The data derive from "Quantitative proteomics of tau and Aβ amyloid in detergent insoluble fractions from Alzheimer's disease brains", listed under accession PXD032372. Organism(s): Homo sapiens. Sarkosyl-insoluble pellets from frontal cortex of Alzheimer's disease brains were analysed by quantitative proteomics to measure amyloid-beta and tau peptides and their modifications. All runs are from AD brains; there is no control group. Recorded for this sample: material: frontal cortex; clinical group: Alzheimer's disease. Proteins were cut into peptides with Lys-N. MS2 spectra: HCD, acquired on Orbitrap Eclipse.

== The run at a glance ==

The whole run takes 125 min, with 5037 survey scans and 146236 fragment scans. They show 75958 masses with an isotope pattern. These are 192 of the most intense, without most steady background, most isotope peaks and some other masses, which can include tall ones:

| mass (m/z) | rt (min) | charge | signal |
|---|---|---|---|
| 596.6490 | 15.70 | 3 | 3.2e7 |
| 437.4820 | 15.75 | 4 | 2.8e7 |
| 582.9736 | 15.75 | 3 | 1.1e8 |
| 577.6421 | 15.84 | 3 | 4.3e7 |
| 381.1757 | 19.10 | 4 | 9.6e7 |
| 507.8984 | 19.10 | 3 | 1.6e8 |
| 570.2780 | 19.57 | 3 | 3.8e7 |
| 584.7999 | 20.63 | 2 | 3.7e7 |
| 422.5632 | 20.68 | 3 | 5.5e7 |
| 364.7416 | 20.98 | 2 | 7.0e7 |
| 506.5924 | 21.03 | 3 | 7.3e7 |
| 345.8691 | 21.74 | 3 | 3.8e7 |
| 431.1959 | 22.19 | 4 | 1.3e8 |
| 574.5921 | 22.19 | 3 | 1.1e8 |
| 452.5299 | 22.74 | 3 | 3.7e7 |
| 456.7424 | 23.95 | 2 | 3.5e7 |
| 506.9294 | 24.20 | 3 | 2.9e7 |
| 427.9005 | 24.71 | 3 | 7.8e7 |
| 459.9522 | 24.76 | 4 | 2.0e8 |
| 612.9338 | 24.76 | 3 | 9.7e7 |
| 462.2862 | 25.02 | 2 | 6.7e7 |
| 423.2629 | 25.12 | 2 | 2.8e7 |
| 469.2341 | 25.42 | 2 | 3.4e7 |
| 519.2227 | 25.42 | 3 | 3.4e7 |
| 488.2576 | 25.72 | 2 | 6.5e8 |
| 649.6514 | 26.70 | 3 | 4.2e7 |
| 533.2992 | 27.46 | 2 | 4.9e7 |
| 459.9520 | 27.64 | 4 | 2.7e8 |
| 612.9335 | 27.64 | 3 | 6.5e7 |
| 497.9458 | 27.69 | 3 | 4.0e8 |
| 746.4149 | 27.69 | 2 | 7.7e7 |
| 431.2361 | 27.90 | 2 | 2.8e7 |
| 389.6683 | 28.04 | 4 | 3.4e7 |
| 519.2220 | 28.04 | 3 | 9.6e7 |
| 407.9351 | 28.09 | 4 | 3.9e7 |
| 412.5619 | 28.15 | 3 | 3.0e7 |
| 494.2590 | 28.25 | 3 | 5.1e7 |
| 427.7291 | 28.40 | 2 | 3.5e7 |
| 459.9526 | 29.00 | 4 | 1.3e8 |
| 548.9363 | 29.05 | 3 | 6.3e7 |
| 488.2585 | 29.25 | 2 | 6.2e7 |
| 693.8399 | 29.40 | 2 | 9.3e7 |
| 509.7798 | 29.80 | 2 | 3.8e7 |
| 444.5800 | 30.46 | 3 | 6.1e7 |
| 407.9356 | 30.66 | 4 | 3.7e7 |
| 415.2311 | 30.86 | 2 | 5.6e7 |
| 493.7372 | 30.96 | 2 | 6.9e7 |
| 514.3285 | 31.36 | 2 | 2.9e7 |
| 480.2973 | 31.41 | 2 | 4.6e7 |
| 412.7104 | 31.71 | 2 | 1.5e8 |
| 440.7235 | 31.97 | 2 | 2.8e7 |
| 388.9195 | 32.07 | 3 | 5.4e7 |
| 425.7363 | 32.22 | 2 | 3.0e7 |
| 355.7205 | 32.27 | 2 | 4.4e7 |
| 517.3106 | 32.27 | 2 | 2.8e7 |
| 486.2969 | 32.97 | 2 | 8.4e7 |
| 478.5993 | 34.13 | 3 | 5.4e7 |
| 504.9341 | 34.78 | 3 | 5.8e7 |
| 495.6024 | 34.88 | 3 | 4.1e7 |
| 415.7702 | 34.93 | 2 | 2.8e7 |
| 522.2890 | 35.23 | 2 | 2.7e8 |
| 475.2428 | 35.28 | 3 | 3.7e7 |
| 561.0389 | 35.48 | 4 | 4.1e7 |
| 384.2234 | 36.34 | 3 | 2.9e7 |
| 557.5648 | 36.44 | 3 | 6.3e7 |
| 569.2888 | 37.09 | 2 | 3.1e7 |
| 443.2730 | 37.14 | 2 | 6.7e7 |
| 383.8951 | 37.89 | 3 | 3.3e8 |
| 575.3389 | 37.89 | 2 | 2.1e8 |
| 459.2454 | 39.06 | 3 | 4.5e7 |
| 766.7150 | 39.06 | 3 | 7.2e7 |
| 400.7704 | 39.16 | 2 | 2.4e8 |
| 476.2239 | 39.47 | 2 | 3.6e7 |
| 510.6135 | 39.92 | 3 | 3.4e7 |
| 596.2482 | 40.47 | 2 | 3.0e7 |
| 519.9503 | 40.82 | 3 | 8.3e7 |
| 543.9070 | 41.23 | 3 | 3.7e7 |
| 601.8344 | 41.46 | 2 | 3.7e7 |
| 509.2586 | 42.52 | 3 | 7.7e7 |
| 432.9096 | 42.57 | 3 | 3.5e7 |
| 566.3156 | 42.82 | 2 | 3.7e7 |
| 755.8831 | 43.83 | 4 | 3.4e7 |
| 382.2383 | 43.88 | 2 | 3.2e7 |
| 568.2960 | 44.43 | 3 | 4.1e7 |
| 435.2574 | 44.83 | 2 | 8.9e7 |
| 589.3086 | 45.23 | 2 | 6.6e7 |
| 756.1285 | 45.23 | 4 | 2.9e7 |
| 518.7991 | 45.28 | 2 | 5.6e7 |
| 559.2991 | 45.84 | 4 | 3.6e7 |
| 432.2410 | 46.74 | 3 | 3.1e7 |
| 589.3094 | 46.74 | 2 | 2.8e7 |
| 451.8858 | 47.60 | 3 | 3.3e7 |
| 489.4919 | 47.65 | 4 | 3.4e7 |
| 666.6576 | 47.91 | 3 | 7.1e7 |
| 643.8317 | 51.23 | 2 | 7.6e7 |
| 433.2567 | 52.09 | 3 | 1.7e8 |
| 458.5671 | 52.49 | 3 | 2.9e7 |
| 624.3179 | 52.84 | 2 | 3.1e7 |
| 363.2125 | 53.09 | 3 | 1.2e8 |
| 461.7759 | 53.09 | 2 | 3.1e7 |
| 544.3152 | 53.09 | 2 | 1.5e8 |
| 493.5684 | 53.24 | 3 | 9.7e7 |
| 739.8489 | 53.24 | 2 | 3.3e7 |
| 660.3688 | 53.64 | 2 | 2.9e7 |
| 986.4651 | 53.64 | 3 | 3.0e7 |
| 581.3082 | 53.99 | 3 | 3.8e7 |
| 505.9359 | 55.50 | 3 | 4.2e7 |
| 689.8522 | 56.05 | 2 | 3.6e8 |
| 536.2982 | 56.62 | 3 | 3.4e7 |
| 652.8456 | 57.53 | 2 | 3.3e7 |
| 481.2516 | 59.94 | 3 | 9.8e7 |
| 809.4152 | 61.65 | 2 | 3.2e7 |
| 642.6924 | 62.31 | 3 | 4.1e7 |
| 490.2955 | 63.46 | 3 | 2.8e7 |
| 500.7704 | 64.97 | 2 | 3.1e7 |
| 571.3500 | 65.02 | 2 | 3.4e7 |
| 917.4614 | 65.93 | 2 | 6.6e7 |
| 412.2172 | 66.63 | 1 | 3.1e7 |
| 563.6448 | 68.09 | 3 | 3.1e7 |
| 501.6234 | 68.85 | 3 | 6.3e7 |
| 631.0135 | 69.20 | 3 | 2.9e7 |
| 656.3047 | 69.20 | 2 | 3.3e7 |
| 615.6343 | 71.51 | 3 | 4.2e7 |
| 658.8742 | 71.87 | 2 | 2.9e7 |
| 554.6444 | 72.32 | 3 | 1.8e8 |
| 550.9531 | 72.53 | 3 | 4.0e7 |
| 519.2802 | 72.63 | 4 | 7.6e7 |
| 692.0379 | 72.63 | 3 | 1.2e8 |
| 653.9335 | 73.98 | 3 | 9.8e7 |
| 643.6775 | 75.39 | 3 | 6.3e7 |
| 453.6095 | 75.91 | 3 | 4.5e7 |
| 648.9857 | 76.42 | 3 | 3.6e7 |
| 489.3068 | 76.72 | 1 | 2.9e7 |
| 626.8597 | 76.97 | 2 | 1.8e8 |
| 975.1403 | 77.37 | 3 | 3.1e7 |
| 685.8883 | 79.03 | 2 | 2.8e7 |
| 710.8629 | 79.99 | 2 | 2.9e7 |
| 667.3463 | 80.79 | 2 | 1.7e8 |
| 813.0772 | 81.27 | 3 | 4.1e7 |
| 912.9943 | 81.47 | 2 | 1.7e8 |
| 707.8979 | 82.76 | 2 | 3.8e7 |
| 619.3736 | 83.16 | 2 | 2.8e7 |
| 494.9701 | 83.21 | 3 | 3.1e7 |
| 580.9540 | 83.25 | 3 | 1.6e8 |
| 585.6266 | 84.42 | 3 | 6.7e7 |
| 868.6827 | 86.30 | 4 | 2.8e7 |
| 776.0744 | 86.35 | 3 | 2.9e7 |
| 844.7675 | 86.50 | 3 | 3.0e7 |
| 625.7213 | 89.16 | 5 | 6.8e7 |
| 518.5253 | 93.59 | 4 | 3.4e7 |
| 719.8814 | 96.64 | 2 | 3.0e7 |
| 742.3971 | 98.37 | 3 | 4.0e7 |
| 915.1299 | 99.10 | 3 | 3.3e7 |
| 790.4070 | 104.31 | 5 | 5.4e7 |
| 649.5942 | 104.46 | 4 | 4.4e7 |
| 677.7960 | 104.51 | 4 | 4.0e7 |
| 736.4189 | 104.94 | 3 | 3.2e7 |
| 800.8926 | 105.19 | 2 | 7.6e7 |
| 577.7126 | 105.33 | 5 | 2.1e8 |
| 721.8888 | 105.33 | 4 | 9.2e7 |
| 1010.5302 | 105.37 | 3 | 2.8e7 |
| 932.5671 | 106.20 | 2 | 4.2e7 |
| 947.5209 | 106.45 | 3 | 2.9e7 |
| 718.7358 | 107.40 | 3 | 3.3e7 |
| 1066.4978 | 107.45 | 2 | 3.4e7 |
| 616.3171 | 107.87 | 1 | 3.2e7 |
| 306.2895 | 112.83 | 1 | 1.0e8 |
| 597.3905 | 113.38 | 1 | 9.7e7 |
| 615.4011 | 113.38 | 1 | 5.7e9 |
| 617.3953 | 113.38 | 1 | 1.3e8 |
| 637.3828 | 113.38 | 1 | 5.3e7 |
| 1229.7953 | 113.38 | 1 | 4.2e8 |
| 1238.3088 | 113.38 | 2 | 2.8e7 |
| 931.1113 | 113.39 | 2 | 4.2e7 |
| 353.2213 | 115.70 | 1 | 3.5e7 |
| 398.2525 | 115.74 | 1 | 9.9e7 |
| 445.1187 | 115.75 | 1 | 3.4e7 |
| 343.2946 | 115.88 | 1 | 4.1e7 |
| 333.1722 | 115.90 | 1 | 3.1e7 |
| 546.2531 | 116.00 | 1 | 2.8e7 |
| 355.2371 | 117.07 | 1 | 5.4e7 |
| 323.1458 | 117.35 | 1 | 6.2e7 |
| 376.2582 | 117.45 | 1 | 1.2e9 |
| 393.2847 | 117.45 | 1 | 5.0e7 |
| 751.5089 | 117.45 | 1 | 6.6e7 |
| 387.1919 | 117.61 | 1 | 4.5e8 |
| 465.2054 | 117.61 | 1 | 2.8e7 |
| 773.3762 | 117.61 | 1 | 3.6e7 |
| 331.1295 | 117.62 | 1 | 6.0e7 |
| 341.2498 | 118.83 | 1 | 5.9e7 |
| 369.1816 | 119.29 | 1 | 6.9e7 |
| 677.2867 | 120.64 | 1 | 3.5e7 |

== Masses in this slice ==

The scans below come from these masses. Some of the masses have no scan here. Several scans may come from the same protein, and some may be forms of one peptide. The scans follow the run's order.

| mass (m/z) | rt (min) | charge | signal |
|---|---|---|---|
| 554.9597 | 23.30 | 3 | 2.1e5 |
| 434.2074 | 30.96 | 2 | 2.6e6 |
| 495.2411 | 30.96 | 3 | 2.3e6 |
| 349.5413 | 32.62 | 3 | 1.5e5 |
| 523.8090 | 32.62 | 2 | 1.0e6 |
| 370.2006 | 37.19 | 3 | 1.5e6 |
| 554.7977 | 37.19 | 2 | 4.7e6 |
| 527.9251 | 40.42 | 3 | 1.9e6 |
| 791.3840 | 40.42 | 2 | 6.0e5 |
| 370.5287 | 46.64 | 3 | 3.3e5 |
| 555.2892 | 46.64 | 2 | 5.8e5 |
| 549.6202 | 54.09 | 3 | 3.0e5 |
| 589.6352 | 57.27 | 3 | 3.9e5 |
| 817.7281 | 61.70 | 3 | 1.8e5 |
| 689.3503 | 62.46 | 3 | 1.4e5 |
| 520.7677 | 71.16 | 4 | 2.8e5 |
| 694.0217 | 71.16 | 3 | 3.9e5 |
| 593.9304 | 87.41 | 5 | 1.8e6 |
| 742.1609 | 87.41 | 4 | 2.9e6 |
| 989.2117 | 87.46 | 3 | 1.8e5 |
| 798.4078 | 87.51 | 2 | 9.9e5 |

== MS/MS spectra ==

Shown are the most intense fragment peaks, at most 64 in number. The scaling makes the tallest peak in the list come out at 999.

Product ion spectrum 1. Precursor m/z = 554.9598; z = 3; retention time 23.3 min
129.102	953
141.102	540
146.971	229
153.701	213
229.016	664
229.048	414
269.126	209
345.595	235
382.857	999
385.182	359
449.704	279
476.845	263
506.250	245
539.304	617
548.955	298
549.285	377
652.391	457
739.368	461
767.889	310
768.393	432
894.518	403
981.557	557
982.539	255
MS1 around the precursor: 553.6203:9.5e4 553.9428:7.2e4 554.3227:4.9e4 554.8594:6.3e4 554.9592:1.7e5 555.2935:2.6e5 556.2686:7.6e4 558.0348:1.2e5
Marked peaks: 539.304 -> y4 | 652.391 -> y5 +I | 894.518 -> y7 +EL | 981.557 -> y8 +S | 767.889 -> y14 2+ | 385.182 -> b8 2+ | 449.704 -> b9 2+ +E | 506.250 -> b10 2+ +L | 548.955 -> precursor-H2O 3+ | 549.285 -> precursor-NH3 3+ | 768.393 -> y14 2+ isotope
Assignment: KSGGASH(+57.02)SELIHNLR
Chance of being right: 35%
Source protein: Protein-L-isoaspartate(D-aspartate) O-methyltransferase (PCMT1, P22061), if the peptide is right

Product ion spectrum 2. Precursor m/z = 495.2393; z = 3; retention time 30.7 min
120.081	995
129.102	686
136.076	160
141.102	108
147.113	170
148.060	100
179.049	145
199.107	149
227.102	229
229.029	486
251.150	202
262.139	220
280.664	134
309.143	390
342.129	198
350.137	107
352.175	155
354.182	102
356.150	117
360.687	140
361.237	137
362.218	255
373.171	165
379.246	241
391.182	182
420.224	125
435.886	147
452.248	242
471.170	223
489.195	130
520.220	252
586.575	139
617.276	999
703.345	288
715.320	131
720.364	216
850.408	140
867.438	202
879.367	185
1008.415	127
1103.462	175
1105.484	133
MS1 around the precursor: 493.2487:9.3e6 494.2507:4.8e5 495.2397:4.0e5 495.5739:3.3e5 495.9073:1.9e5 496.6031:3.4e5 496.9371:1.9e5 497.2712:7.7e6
Marked peaks: 147.113 -> y1 +K | 262.139 -> y2 +D | 391.182 -> y3 +E | 520.220 -> y4 +E | 617.276 -> y5 +P | 309.143 -> y5 2+ | 879.367 -> y7 +DF | 1008.415 -> y8 +E | 1105.484 -> y9 +P | 379.246 -> b3 +KLH | 720.364 -> b6 +PED | 360.687 -> b6 2+ | 867.438 -> b7 +F | 129.102 -> y1-H2O | 373.171 -> y3-H2O | 361.237 -> b3-H2O | 362.218 -> b3-NH3 | 703.345 -> b6-NH3 | 352.175 -> b6-NH3 2+ | 850.408 -> b7-NH3 | 199.107 -> internal-PE-CO | 227.102 -> internal-PE | 251.150 -> internal-LH | 342.129 -> internal-PED | 471.170 -> internal-PEED | 489.195 -> internal-PEDF | 120.081 -> F immonium
Assignment: KLHPEDFPEEDK
Chance of being right: 99%
Source protein: NADH dehydrogenase [ubiquinone] 1 subunit C2 (NDUFC2, O95298)

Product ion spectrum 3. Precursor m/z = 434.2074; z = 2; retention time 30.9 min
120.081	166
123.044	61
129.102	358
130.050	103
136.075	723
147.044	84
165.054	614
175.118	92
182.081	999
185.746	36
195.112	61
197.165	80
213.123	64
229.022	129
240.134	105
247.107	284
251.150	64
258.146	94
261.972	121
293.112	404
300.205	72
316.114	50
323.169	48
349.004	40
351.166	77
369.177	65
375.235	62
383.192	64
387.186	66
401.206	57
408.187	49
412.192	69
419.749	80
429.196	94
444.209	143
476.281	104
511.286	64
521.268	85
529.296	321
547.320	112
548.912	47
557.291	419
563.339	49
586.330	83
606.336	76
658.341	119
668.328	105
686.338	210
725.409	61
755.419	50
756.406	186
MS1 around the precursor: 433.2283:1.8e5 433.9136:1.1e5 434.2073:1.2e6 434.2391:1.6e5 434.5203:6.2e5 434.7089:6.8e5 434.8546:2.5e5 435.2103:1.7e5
Marked peaks: 182.081 -> y1 +Y | 258.146 -> b2 +KE | 387.186 -> b3 +E | 444.209 -> b4 +G | 557.291 -> b5 +I | 686.338 -> b6 +E | 293.112 -> y2-H2O | 240.134 -> b2-H2O | 369.177 -> b3-H2O | 668.328 -> b6-H2O | 529.296 -> a5 | 658.341 -> a6 | 316.114 -> internal-EEG | 429.196 -> internal-EEGI | 136.075 -> Y immonium
Assignment: KEEGIEY
Chance of being right: 99%
Source protein: Dihydrolipoyl dehydrogenase, mitochondrial (DLD, P09622)

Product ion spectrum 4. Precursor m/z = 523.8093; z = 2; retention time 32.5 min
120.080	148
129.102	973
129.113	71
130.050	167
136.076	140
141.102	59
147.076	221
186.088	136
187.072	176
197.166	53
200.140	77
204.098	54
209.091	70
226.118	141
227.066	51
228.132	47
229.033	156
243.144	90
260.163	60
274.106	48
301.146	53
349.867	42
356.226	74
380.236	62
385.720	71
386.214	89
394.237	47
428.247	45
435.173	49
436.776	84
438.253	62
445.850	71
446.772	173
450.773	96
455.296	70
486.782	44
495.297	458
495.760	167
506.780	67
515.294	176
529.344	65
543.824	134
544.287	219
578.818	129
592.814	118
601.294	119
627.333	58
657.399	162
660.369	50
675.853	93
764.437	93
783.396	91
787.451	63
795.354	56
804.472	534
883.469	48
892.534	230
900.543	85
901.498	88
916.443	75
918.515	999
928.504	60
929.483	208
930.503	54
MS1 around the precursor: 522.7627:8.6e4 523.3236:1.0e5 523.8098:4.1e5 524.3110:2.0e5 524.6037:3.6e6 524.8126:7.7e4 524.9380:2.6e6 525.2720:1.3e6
Marked peaks: 147.076 -> y1 +Q | 260.163 -> y2 +L | 529.344 -> y4 +RI | 657.399 -> y5 +Q | 804.472 -> y6 +F | 918.515 -> y7 +N | 243.144 -> b2 +KN | 787.451 -> b6 | 394.237 -> b6 2+ | 900.543 -> b7 +L | 450.773 -> b7 2+ | 130.050 -> y1-NH3 | 901.498 -> y7-NH3 | 226.118 -> b2-NH3 | 385.720 -> b6-NH3 2+ | 515.294 -> precursor-NH3 2+ | 120.080 -> F immonium | 129.113 -> R immonium
Assignment: KNFQRILQ
Chance of being right: 99%
Source protein: Dihydrolipoyl dehydrogenase, mitochondrial (DLD, P09622)

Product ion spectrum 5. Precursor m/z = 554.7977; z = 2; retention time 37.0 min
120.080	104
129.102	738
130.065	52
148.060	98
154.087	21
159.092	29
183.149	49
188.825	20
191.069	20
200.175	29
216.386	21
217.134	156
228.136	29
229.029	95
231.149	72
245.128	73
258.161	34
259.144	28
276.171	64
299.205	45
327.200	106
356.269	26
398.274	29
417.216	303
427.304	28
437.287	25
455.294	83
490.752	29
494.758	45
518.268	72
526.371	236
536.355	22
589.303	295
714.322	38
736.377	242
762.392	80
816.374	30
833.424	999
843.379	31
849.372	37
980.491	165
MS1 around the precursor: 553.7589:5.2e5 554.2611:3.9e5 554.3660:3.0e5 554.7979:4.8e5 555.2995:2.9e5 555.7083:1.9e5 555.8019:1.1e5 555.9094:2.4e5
Marked peaks: 518.268 -> y5 | 589.303 -> y6 +A | 736.377 -> y7 +F | 833.424 -> y8 +P | 417.216 -> y8 2+ | 980.491 -> y9 +F | 490.752 -> y9 2+ | 276.171 -> b2 +KF | 258.161 -> b2-H2O | 259.144 -> b2-NH3 | 217.134 -> internal-FP-CO | 245.128 -> internal-FP | 120.080 -> F immonium
Assignment: KFPFAANSRA
Chance of being right: 99%
Source protein: Dihydrolipoyl dehydrogenase, mitochondrial (DLD, P09622)

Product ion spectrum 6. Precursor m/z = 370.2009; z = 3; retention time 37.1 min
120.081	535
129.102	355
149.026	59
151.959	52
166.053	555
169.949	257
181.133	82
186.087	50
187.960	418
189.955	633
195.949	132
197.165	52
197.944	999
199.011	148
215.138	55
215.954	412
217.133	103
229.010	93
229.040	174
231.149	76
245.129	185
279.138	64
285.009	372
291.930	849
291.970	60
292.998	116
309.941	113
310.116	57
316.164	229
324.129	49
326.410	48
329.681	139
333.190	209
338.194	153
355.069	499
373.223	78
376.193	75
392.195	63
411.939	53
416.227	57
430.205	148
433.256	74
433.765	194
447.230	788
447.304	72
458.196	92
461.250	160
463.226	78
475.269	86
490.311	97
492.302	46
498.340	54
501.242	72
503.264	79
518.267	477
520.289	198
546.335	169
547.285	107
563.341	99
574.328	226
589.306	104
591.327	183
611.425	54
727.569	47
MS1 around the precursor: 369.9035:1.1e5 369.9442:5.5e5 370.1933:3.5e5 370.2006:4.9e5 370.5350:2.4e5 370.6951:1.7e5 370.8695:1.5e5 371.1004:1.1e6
Marked peaks: 333.190 -> y3 +SRA | 447.230 -> y4 +N | 518.267 -> y5 +A | 589.306 -> y6 +A | 373.223 -> b3 +KFP | 520.289 -> b4 +F | 591.327 -> b5 +A | 316.164 -> y3-NH3 | 430.205 -> y4-NH3 | 501.242 -> y5-NH3 | 503.264 -> b4-NH3 | 392.195 -> internal-FPF | 120.081 -> F immonium
Assignment: KFPFAANSRA
Chance of being right: 99%
Source protein: Dihydrolipoyl dehydrogenase, mitochondrial (DLD, P09622)

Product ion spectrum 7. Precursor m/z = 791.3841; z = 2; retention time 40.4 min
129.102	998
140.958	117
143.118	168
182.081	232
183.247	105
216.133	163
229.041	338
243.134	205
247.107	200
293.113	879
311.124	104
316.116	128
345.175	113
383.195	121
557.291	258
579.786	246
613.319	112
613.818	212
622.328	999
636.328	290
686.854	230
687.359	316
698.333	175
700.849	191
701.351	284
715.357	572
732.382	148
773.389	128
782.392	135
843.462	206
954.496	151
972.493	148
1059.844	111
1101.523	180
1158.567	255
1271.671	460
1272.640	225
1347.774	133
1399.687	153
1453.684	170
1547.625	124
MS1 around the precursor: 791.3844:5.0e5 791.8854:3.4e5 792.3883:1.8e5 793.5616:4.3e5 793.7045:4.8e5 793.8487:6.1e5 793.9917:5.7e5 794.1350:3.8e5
Compared with scan 3, the neutral mass is about 714.35 Da heavier. Recurring here: that scan's y1. Shifted by that mass: that scan's b2 to 972.493 (b8 here), b3 to 1101.523 (b9 here), b4 to 1158.567 (b10 here), b5 to 1271.671 (b11 here).
Marked peaks: 182.081 -> y1 +Y | 311.124 -> y2 +E | 1453.684 -> y12 | 216.133 -> b2 +KS | 345.175 -> b3 +E | 715.357 -> b6 +EQL | 843.462 -> b7 +K | 972.493 -> b8 +E | 1101.523 -> b9 +E | 1158.567 -> b10 +G | 579.786 -> b10 2+ | 1271.671 -> b11 +I | 636.328 -> b11 2+ | 700.849 -> b12 2+ +E | 293.113 -> y2-H2O | 698.333 -> b6-NH3 | 954.496 -> b8-H2O | 782.392 -> precursor-H2O 2+ | 243.134 -> internal-IE | 316.116 -> internal-EEG | 701.351 -> b12 2+ isotope
Assignment: KSEEQLKEEGIEY
Chance of being right: 99%
Source protein: Dihydrolipoyl dehydrogenase, mitochondrial (DLD, P09622)

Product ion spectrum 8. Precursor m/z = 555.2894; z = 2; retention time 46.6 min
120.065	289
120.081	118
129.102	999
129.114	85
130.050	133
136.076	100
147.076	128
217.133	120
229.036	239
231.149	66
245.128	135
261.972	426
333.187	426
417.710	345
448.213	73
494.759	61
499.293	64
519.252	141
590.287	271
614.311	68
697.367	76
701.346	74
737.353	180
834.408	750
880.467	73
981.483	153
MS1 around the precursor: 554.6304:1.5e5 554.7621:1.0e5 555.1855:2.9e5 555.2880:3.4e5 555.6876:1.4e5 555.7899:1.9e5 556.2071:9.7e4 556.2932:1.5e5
Relative to scan 6, the neutral mass is about 0.98 Da heavier. Shared peaks include that scan's y3. Moved by the same mass: scan 6's y4 to 448.213, y5 to 519.252, y6 to 590.287.
Marked peaks: 333.187 -> y3 +SRA | 448.213 -> y4 +N(+0.98) | 519.252 -> y5 +A | 590.287 -> y6 +A | 737.353 -> y7 +F | 834.408 -> y8 +P | 417.710 -> y8 2+ | 981.483 -> y9 +F | 217.133 -> internal-FP-CO | 245.128 -> internal-FP | 120.081 -> F immonium | 129.114 -> R immonium
Assignment: KFPFAAN(+0.98)SRA
Chance of being right: 99%
Source protein: Dihydrolipoyl dehydrogenase, mitochondrial (DLD, P09622)

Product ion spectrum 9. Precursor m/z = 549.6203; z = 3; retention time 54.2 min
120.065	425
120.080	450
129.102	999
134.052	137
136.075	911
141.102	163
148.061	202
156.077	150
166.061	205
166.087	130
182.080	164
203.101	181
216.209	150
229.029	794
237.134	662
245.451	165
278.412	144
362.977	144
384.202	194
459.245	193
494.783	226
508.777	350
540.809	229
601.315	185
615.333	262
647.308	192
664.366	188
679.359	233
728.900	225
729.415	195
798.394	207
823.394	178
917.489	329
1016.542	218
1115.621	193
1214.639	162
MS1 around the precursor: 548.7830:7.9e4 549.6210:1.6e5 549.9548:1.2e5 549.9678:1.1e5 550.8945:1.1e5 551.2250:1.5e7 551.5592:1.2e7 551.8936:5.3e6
Marked peaks: 203.101 -> y2 +SP | 917.489 -> b7 | 459.245 -> b7 2+ | 1016.542 -> b8 +V | 508.777 -> b8 2+ | 1115.621 -> b9 +V | 615.333 -> b10 2+ +N | 679.359 -> b11 2+ +Q | 120.080 -> b2-H2O 2+
Assignment: KQLRFEDVVNQSSP
Chance of being right: 90%
Source protein: Nucleolysin TIAR (TIAL1, Q01085)

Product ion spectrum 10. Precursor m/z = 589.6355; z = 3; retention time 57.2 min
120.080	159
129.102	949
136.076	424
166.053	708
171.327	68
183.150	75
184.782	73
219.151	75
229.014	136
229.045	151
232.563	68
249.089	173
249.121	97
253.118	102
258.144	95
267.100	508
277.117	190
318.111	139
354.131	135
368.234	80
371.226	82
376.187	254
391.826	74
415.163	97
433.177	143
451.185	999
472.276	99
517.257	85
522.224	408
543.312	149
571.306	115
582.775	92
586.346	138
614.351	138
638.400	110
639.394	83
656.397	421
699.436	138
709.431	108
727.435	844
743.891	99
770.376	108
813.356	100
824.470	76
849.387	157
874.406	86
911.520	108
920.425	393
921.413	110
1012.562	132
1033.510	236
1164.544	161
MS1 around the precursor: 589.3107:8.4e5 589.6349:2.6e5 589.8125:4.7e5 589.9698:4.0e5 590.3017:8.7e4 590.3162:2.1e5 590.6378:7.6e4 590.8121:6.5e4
Marked peaks: 253.118 -> y2 +YA | 849.387 -> y7 | 920.425 -> y8 +A | 1033.510 -> y9 +L | 517.257 -> y9 2+ | 1164.544 -> y10 +M | 582.775 -> y10 2+ | 770.376 -> y13 2+ +FEV | 120.080 -> F immonium | 136.076 -> Y immonium
Assignment: KVFEVMLATDRSHYA
Chance of being right: 90%
Source protein: Protein-L-isoaspartate(D-aspartate) O-methyltransferase (PCMT1, P22061)
Likely co-fragmented peptide: KEITALAPSTM(+15.99)/2 at m/z 589.31, with 166.053 -> y1 | 258.144 -> b2 | 267.100 -> y2 | 354.131 -> y3 | 451.185 -> y4 | 472.276 -> b4 | 522.224 -> y5 | 543.312 -> b5 | 656.397 -> b6 | 727.435 -> b7 | 911.520 -> b9 | 1012.562 -> b10

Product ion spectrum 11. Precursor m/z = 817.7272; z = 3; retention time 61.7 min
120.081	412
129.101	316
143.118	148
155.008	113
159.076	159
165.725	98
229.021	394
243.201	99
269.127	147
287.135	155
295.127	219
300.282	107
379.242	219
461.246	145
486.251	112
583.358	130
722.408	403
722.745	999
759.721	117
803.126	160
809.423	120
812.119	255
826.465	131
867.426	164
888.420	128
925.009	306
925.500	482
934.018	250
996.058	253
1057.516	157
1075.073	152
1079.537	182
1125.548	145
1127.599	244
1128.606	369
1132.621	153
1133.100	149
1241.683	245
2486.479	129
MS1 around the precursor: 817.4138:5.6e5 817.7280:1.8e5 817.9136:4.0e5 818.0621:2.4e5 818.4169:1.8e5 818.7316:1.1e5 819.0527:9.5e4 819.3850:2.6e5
Marked peaks: 295.127 -> y2 +FE | 379.242 -> b3 +KLH | 867.426 -> b7 | 120.081 -> F immonium
Assignment: KLHPEDFPEEDKKTYGEIFE
Chance of being right: 60%
Source protein: NADH dehydrogenase [ubiquinone] 1 subunit C2 (NDUFC2, O95298), if the peptide is right

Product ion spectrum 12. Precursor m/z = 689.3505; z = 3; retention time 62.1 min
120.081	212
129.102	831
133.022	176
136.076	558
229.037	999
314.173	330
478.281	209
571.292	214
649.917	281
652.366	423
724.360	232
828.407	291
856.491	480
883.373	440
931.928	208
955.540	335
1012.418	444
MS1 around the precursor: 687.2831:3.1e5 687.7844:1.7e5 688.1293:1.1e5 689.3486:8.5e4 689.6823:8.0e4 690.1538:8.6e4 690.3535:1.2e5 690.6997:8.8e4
Marked peaks: 883.373 -> y8 | 1012.418 -> y9 +E | 856.491 -> b7 | 478.281 -> b8 2+ +V | 120.081 -> F immonium
Assignment: KTIRDLEVVEGSAARFDC(+57.02)
Chance of being right: 60%
Source protein: Myosin light chain kinase, smooth muscle (MYLK, Q15746), if the peptide is right

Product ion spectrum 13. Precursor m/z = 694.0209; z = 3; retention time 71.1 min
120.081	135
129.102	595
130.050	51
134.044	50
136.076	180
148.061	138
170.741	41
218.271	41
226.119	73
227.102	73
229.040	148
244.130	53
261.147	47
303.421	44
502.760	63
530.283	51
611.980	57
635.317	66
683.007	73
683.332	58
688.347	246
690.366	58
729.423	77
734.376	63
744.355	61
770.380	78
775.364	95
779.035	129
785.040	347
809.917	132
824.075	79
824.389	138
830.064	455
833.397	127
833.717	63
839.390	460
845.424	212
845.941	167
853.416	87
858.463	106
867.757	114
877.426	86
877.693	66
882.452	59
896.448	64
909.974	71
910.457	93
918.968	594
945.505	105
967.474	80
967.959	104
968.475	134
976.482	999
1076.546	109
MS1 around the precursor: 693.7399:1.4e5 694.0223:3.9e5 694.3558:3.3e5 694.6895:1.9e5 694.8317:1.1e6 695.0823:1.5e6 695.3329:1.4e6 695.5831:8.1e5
Marked peaks: 134.044 -> y1 +D | 729.423 -> y6 | 858.463 -> y7 +E | 945.505 -> y8 +S | 1076.546 -> y9 +M | 688.347 -> y12 2+ +GIE | 809.917 -> y14 2+ +SR | 845.424 -> y15 2+ +A | 918.968 -> y16 2+ +F | 976.482 -> y17 2+ +D | 244.130 -> b2 +KD | 502.760 -> b9 2+ | 909.974 -> y16-H2O 2+ | 910.457 -> y16-NH3 2+ | 967.474 -> y17-H2O 2+ | 967.959 -> y17-NH3 2+ | 226.119 -> b2-H2O | 227.102 -> b2-NH3 | 120.081 -> F immonium
Assignment: KDFASRGIEMSEVRLNLD
Chance of being right: 99%
Source protein: Dihydrolipoyl dehydrogenase, mitochondrial (DLD, P09622)

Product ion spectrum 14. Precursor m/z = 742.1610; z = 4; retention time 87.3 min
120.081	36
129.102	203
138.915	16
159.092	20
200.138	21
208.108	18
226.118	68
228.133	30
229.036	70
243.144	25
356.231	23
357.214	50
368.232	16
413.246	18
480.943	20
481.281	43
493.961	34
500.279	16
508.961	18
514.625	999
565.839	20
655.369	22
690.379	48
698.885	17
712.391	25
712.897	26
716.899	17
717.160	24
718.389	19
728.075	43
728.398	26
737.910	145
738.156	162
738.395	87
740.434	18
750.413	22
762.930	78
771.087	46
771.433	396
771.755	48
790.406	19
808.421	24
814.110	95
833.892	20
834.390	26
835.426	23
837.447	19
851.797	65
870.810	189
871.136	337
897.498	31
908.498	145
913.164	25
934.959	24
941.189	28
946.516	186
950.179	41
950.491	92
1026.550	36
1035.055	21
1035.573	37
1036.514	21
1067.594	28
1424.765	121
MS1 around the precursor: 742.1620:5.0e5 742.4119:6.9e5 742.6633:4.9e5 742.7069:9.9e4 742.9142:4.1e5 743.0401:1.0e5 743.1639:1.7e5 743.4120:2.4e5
Marked peaks: 771.433 -> y13 2+ | 514.625 -> y13 3+ | 1035.055 -> y18 2+ | 690.379 -> y18 3+ | 728.075 -> y19 3+ +L | 771.087 -> y20 3+ +E | 814.110 -> y21 3+ +E | 851.797 -> y22 3+ +L | 870.810 -> y23 3+ +G | 908.498 -> y24 3+ +L | 946.516 -> y25 3+ +N | 243.144 -> b2 +KN | 356.231 -> b3 +L | 413.246 -> b4 +G | 655.369 -> b6 +LE | 897.498 -> b8 +EL | 1067.594 -> b10 +GI | 1424.765 -> b13 +ELD | 712.897 -> b13 2+ | 762.930 -> y13-NH3 2+ | 1026.550 -> y18-NH3 2+ | 226.118 -> b2-NH3 | 737.910 -> precursor-NH3 4+ | 200.138 -> internal-NL-CO | 228.133 -> internal-NL | 120.081 -> F immonium | 738.156 -> precursor-NH3 4+ isotope
Assignment: KNLGLEELGIELDPRGRIPVNTRFQT
Chance of being right: 90%
Source protein: Dihydrolipoyl dehydrogenase, mitochondrial (DLD, P09622)

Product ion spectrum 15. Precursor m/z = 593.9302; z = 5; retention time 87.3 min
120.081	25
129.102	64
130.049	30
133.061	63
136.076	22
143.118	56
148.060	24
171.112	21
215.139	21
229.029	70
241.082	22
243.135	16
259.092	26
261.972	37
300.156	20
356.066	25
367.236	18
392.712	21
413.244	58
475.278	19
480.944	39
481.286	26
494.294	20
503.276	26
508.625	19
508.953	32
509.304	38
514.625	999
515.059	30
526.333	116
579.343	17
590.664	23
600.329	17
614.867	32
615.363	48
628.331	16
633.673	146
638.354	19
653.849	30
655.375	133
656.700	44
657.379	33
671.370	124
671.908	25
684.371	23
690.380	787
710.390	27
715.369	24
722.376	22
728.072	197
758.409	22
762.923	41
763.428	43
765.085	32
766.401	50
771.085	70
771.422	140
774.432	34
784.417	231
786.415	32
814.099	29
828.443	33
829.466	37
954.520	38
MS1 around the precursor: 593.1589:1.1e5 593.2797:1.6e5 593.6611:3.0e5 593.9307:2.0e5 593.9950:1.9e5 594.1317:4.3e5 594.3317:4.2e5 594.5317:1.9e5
Same neutral mass as scan 14, at another charge and at about the same time. Shared peaks include scan 14's b4, b6, y13 3+, y18 3+, y19 3+, y20 3+ and y21 3+.
Marked peaks: 514.625 -> y13 3+ | 590.664 -> y15 3+ +LD | 633.673 -> y16 3+ +E | 671.370 -> y17 3+ +I | 690.380 -> y18 3+ +G | 728.072 -> y19 3+ +L | 771.085 -> y20 3+ +E | 814.099 -> y21 3+ +E | 413.244 -> b4 | 526.333 -> b5 +L | 655.375 -> b6 +E | 784.417 -> b7 +E | 392.712 -> b7 2+ | 954.520 -> b9 +LG | 762.923 -> y13-NH3 2+ | 509.304 -> b5-NH3 | 638.354 -> b6-NH3 | 766.401 -> b7-H2O | 143.118 -> internal-LG-CO | 171.112 -> internal-LG | 215.139 -> internal-LE-CO | 241.082 -> internal-EE-H2O | 243.135 -> internal-LE | 259.092 -> internal-EE | 300.156 -> internal-GLE | 120.081 -> F immonium | 763.428 -> y13-NH3 2+ isotope | 771.422 -> y20 3+ isotope
Assignment: KNLGLEELGIELDPRGRIPVNTRFQT
Chance of being right: 90%
Source protein: Dihydrolipoyl dehydrogenase, mitochondrial (DLD, P09622)

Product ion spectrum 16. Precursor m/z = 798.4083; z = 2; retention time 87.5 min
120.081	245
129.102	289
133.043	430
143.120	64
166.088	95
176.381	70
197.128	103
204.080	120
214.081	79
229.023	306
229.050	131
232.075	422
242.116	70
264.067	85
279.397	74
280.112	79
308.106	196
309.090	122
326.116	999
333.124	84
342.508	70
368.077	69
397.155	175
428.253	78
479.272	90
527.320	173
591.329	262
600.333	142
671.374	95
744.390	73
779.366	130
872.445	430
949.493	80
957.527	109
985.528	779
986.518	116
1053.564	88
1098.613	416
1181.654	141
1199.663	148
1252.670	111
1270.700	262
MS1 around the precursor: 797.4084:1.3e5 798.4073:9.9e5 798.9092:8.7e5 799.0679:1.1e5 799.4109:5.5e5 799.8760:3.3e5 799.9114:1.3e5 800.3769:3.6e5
Marked peaks: 166.088 -> y1 +F | 326.116 -> y2 +C(+57.02) | 397.155 -> y3 +A | 428.253 -> b4 | 527.320 -> b5 +V | 671.374 -> b7 +GS | 872.445 -> b10 +GSG | 985.528 -> b11 +I | 1098.613 -> b12 +L | 1199.663 -> b13 +T | 600.333 -> b13 2+ | 1270.700 -> b14 +A | 308.106 -> y2-H2O | 1181.654 -> b13-H2O | 591.329 -> b13-H2O 2+ | 1252.670 -> b14-H2O | 204.080 -> internal-AC(+57.02)-CO | 232.075 -> internal-AC(+57.02) | 333.124 -> internal-TAC(+57.02) | 120.081 -> F immonium | 133.043 -> C(cam) immonium
Assignment: KALDVGSGSGILTAC(+57.02)F
Chance of being right: 99%
Source protein: Protein-L-isoaspartate(D-aspartate) O-methyltransferase (PCMT1, P22061)

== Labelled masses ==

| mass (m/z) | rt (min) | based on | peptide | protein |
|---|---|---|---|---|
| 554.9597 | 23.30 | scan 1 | KSGGASH(+57.02)SELIHNLR (only a guess) | PCMT1, if the peptide is right |
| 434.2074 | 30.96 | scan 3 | KEEGIEY | DLD |
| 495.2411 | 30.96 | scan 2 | KLHPEDFPEEDK | NDUFC2 |
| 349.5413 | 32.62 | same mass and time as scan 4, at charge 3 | KNFQRILQ | DLD |
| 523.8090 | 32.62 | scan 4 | KNFQRILQ | DLD |
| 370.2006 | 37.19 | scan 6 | KFPFAANSRA | DLD |
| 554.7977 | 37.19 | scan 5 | KFPFAANSRA | DLD |
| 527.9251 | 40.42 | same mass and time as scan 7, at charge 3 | KSEEQLKEEGIEY | DLD |
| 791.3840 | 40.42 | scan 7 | KSEEQLKEEGIEY | DLD |
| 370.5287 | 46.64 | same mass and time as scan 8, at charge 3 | KFPFAAN(+0.98)SRA | DLD |
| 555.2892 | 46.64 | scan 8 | KFPFAAN(+0.98)SRA | DLD |
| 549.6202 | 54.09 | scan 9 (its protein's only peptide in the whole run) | KQLRFEDVVNQSSP | TIAL1 (rests on one peptide) |
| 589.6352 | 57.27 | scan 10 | KVFEVMLATDRSHYA | PCMT1 |
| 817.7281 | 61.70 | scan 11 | KLHPEDFPEEDKKTYGEIFE (uncertain) | NDUFC2, if the peptide is right |
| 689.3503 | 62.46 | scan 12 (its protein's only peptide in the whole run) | KTIRDLEVVEGSAARFDC(+57.02) (uncertain) | MYLK, if the peptide is right (rests on one peptide) |
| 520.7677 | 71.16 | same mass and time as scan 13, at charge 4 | KDFASRGIEMSEVRLNLD | DLD |
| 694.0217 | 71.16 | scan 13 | KDFASRGIEMSEVRLNLD | DLD |
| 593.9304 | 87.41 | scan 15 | KNLGLEELGIELDPRGRIPVNTRFQT | DLD |
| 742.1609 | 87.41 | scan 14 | KNLGLEELGIELDPRGRIPVNTRFQT | DLD |
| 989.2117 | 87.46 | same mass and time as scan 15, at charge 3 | KNLGLEELGIELDPRGRIPVNTRFQT | DLD |
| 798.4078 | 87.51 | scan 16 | KALDVGSGSGILTAC(+57.02)F | PCMT1 |

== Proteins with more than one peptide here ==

- Scans 3, 4, 5, 6, 7, 8, 13, 14 and 15: 6 peptides of Dihydrolipoyl dehydrogenase, mitochondrial (DLD, P09622). These scans cover residues 104-121, 259-266, 320-345, 404-416 and 420-429 of its 509 residues.
- Scans 10 and 16: 2 peptides of Protein-L-isoaspartate(D-aspartate) O-methyltransferase (PCMT1, P22061). These scans cover residues 27-41 and 81-96 of its 227 residues. Scan 1 may belong here too.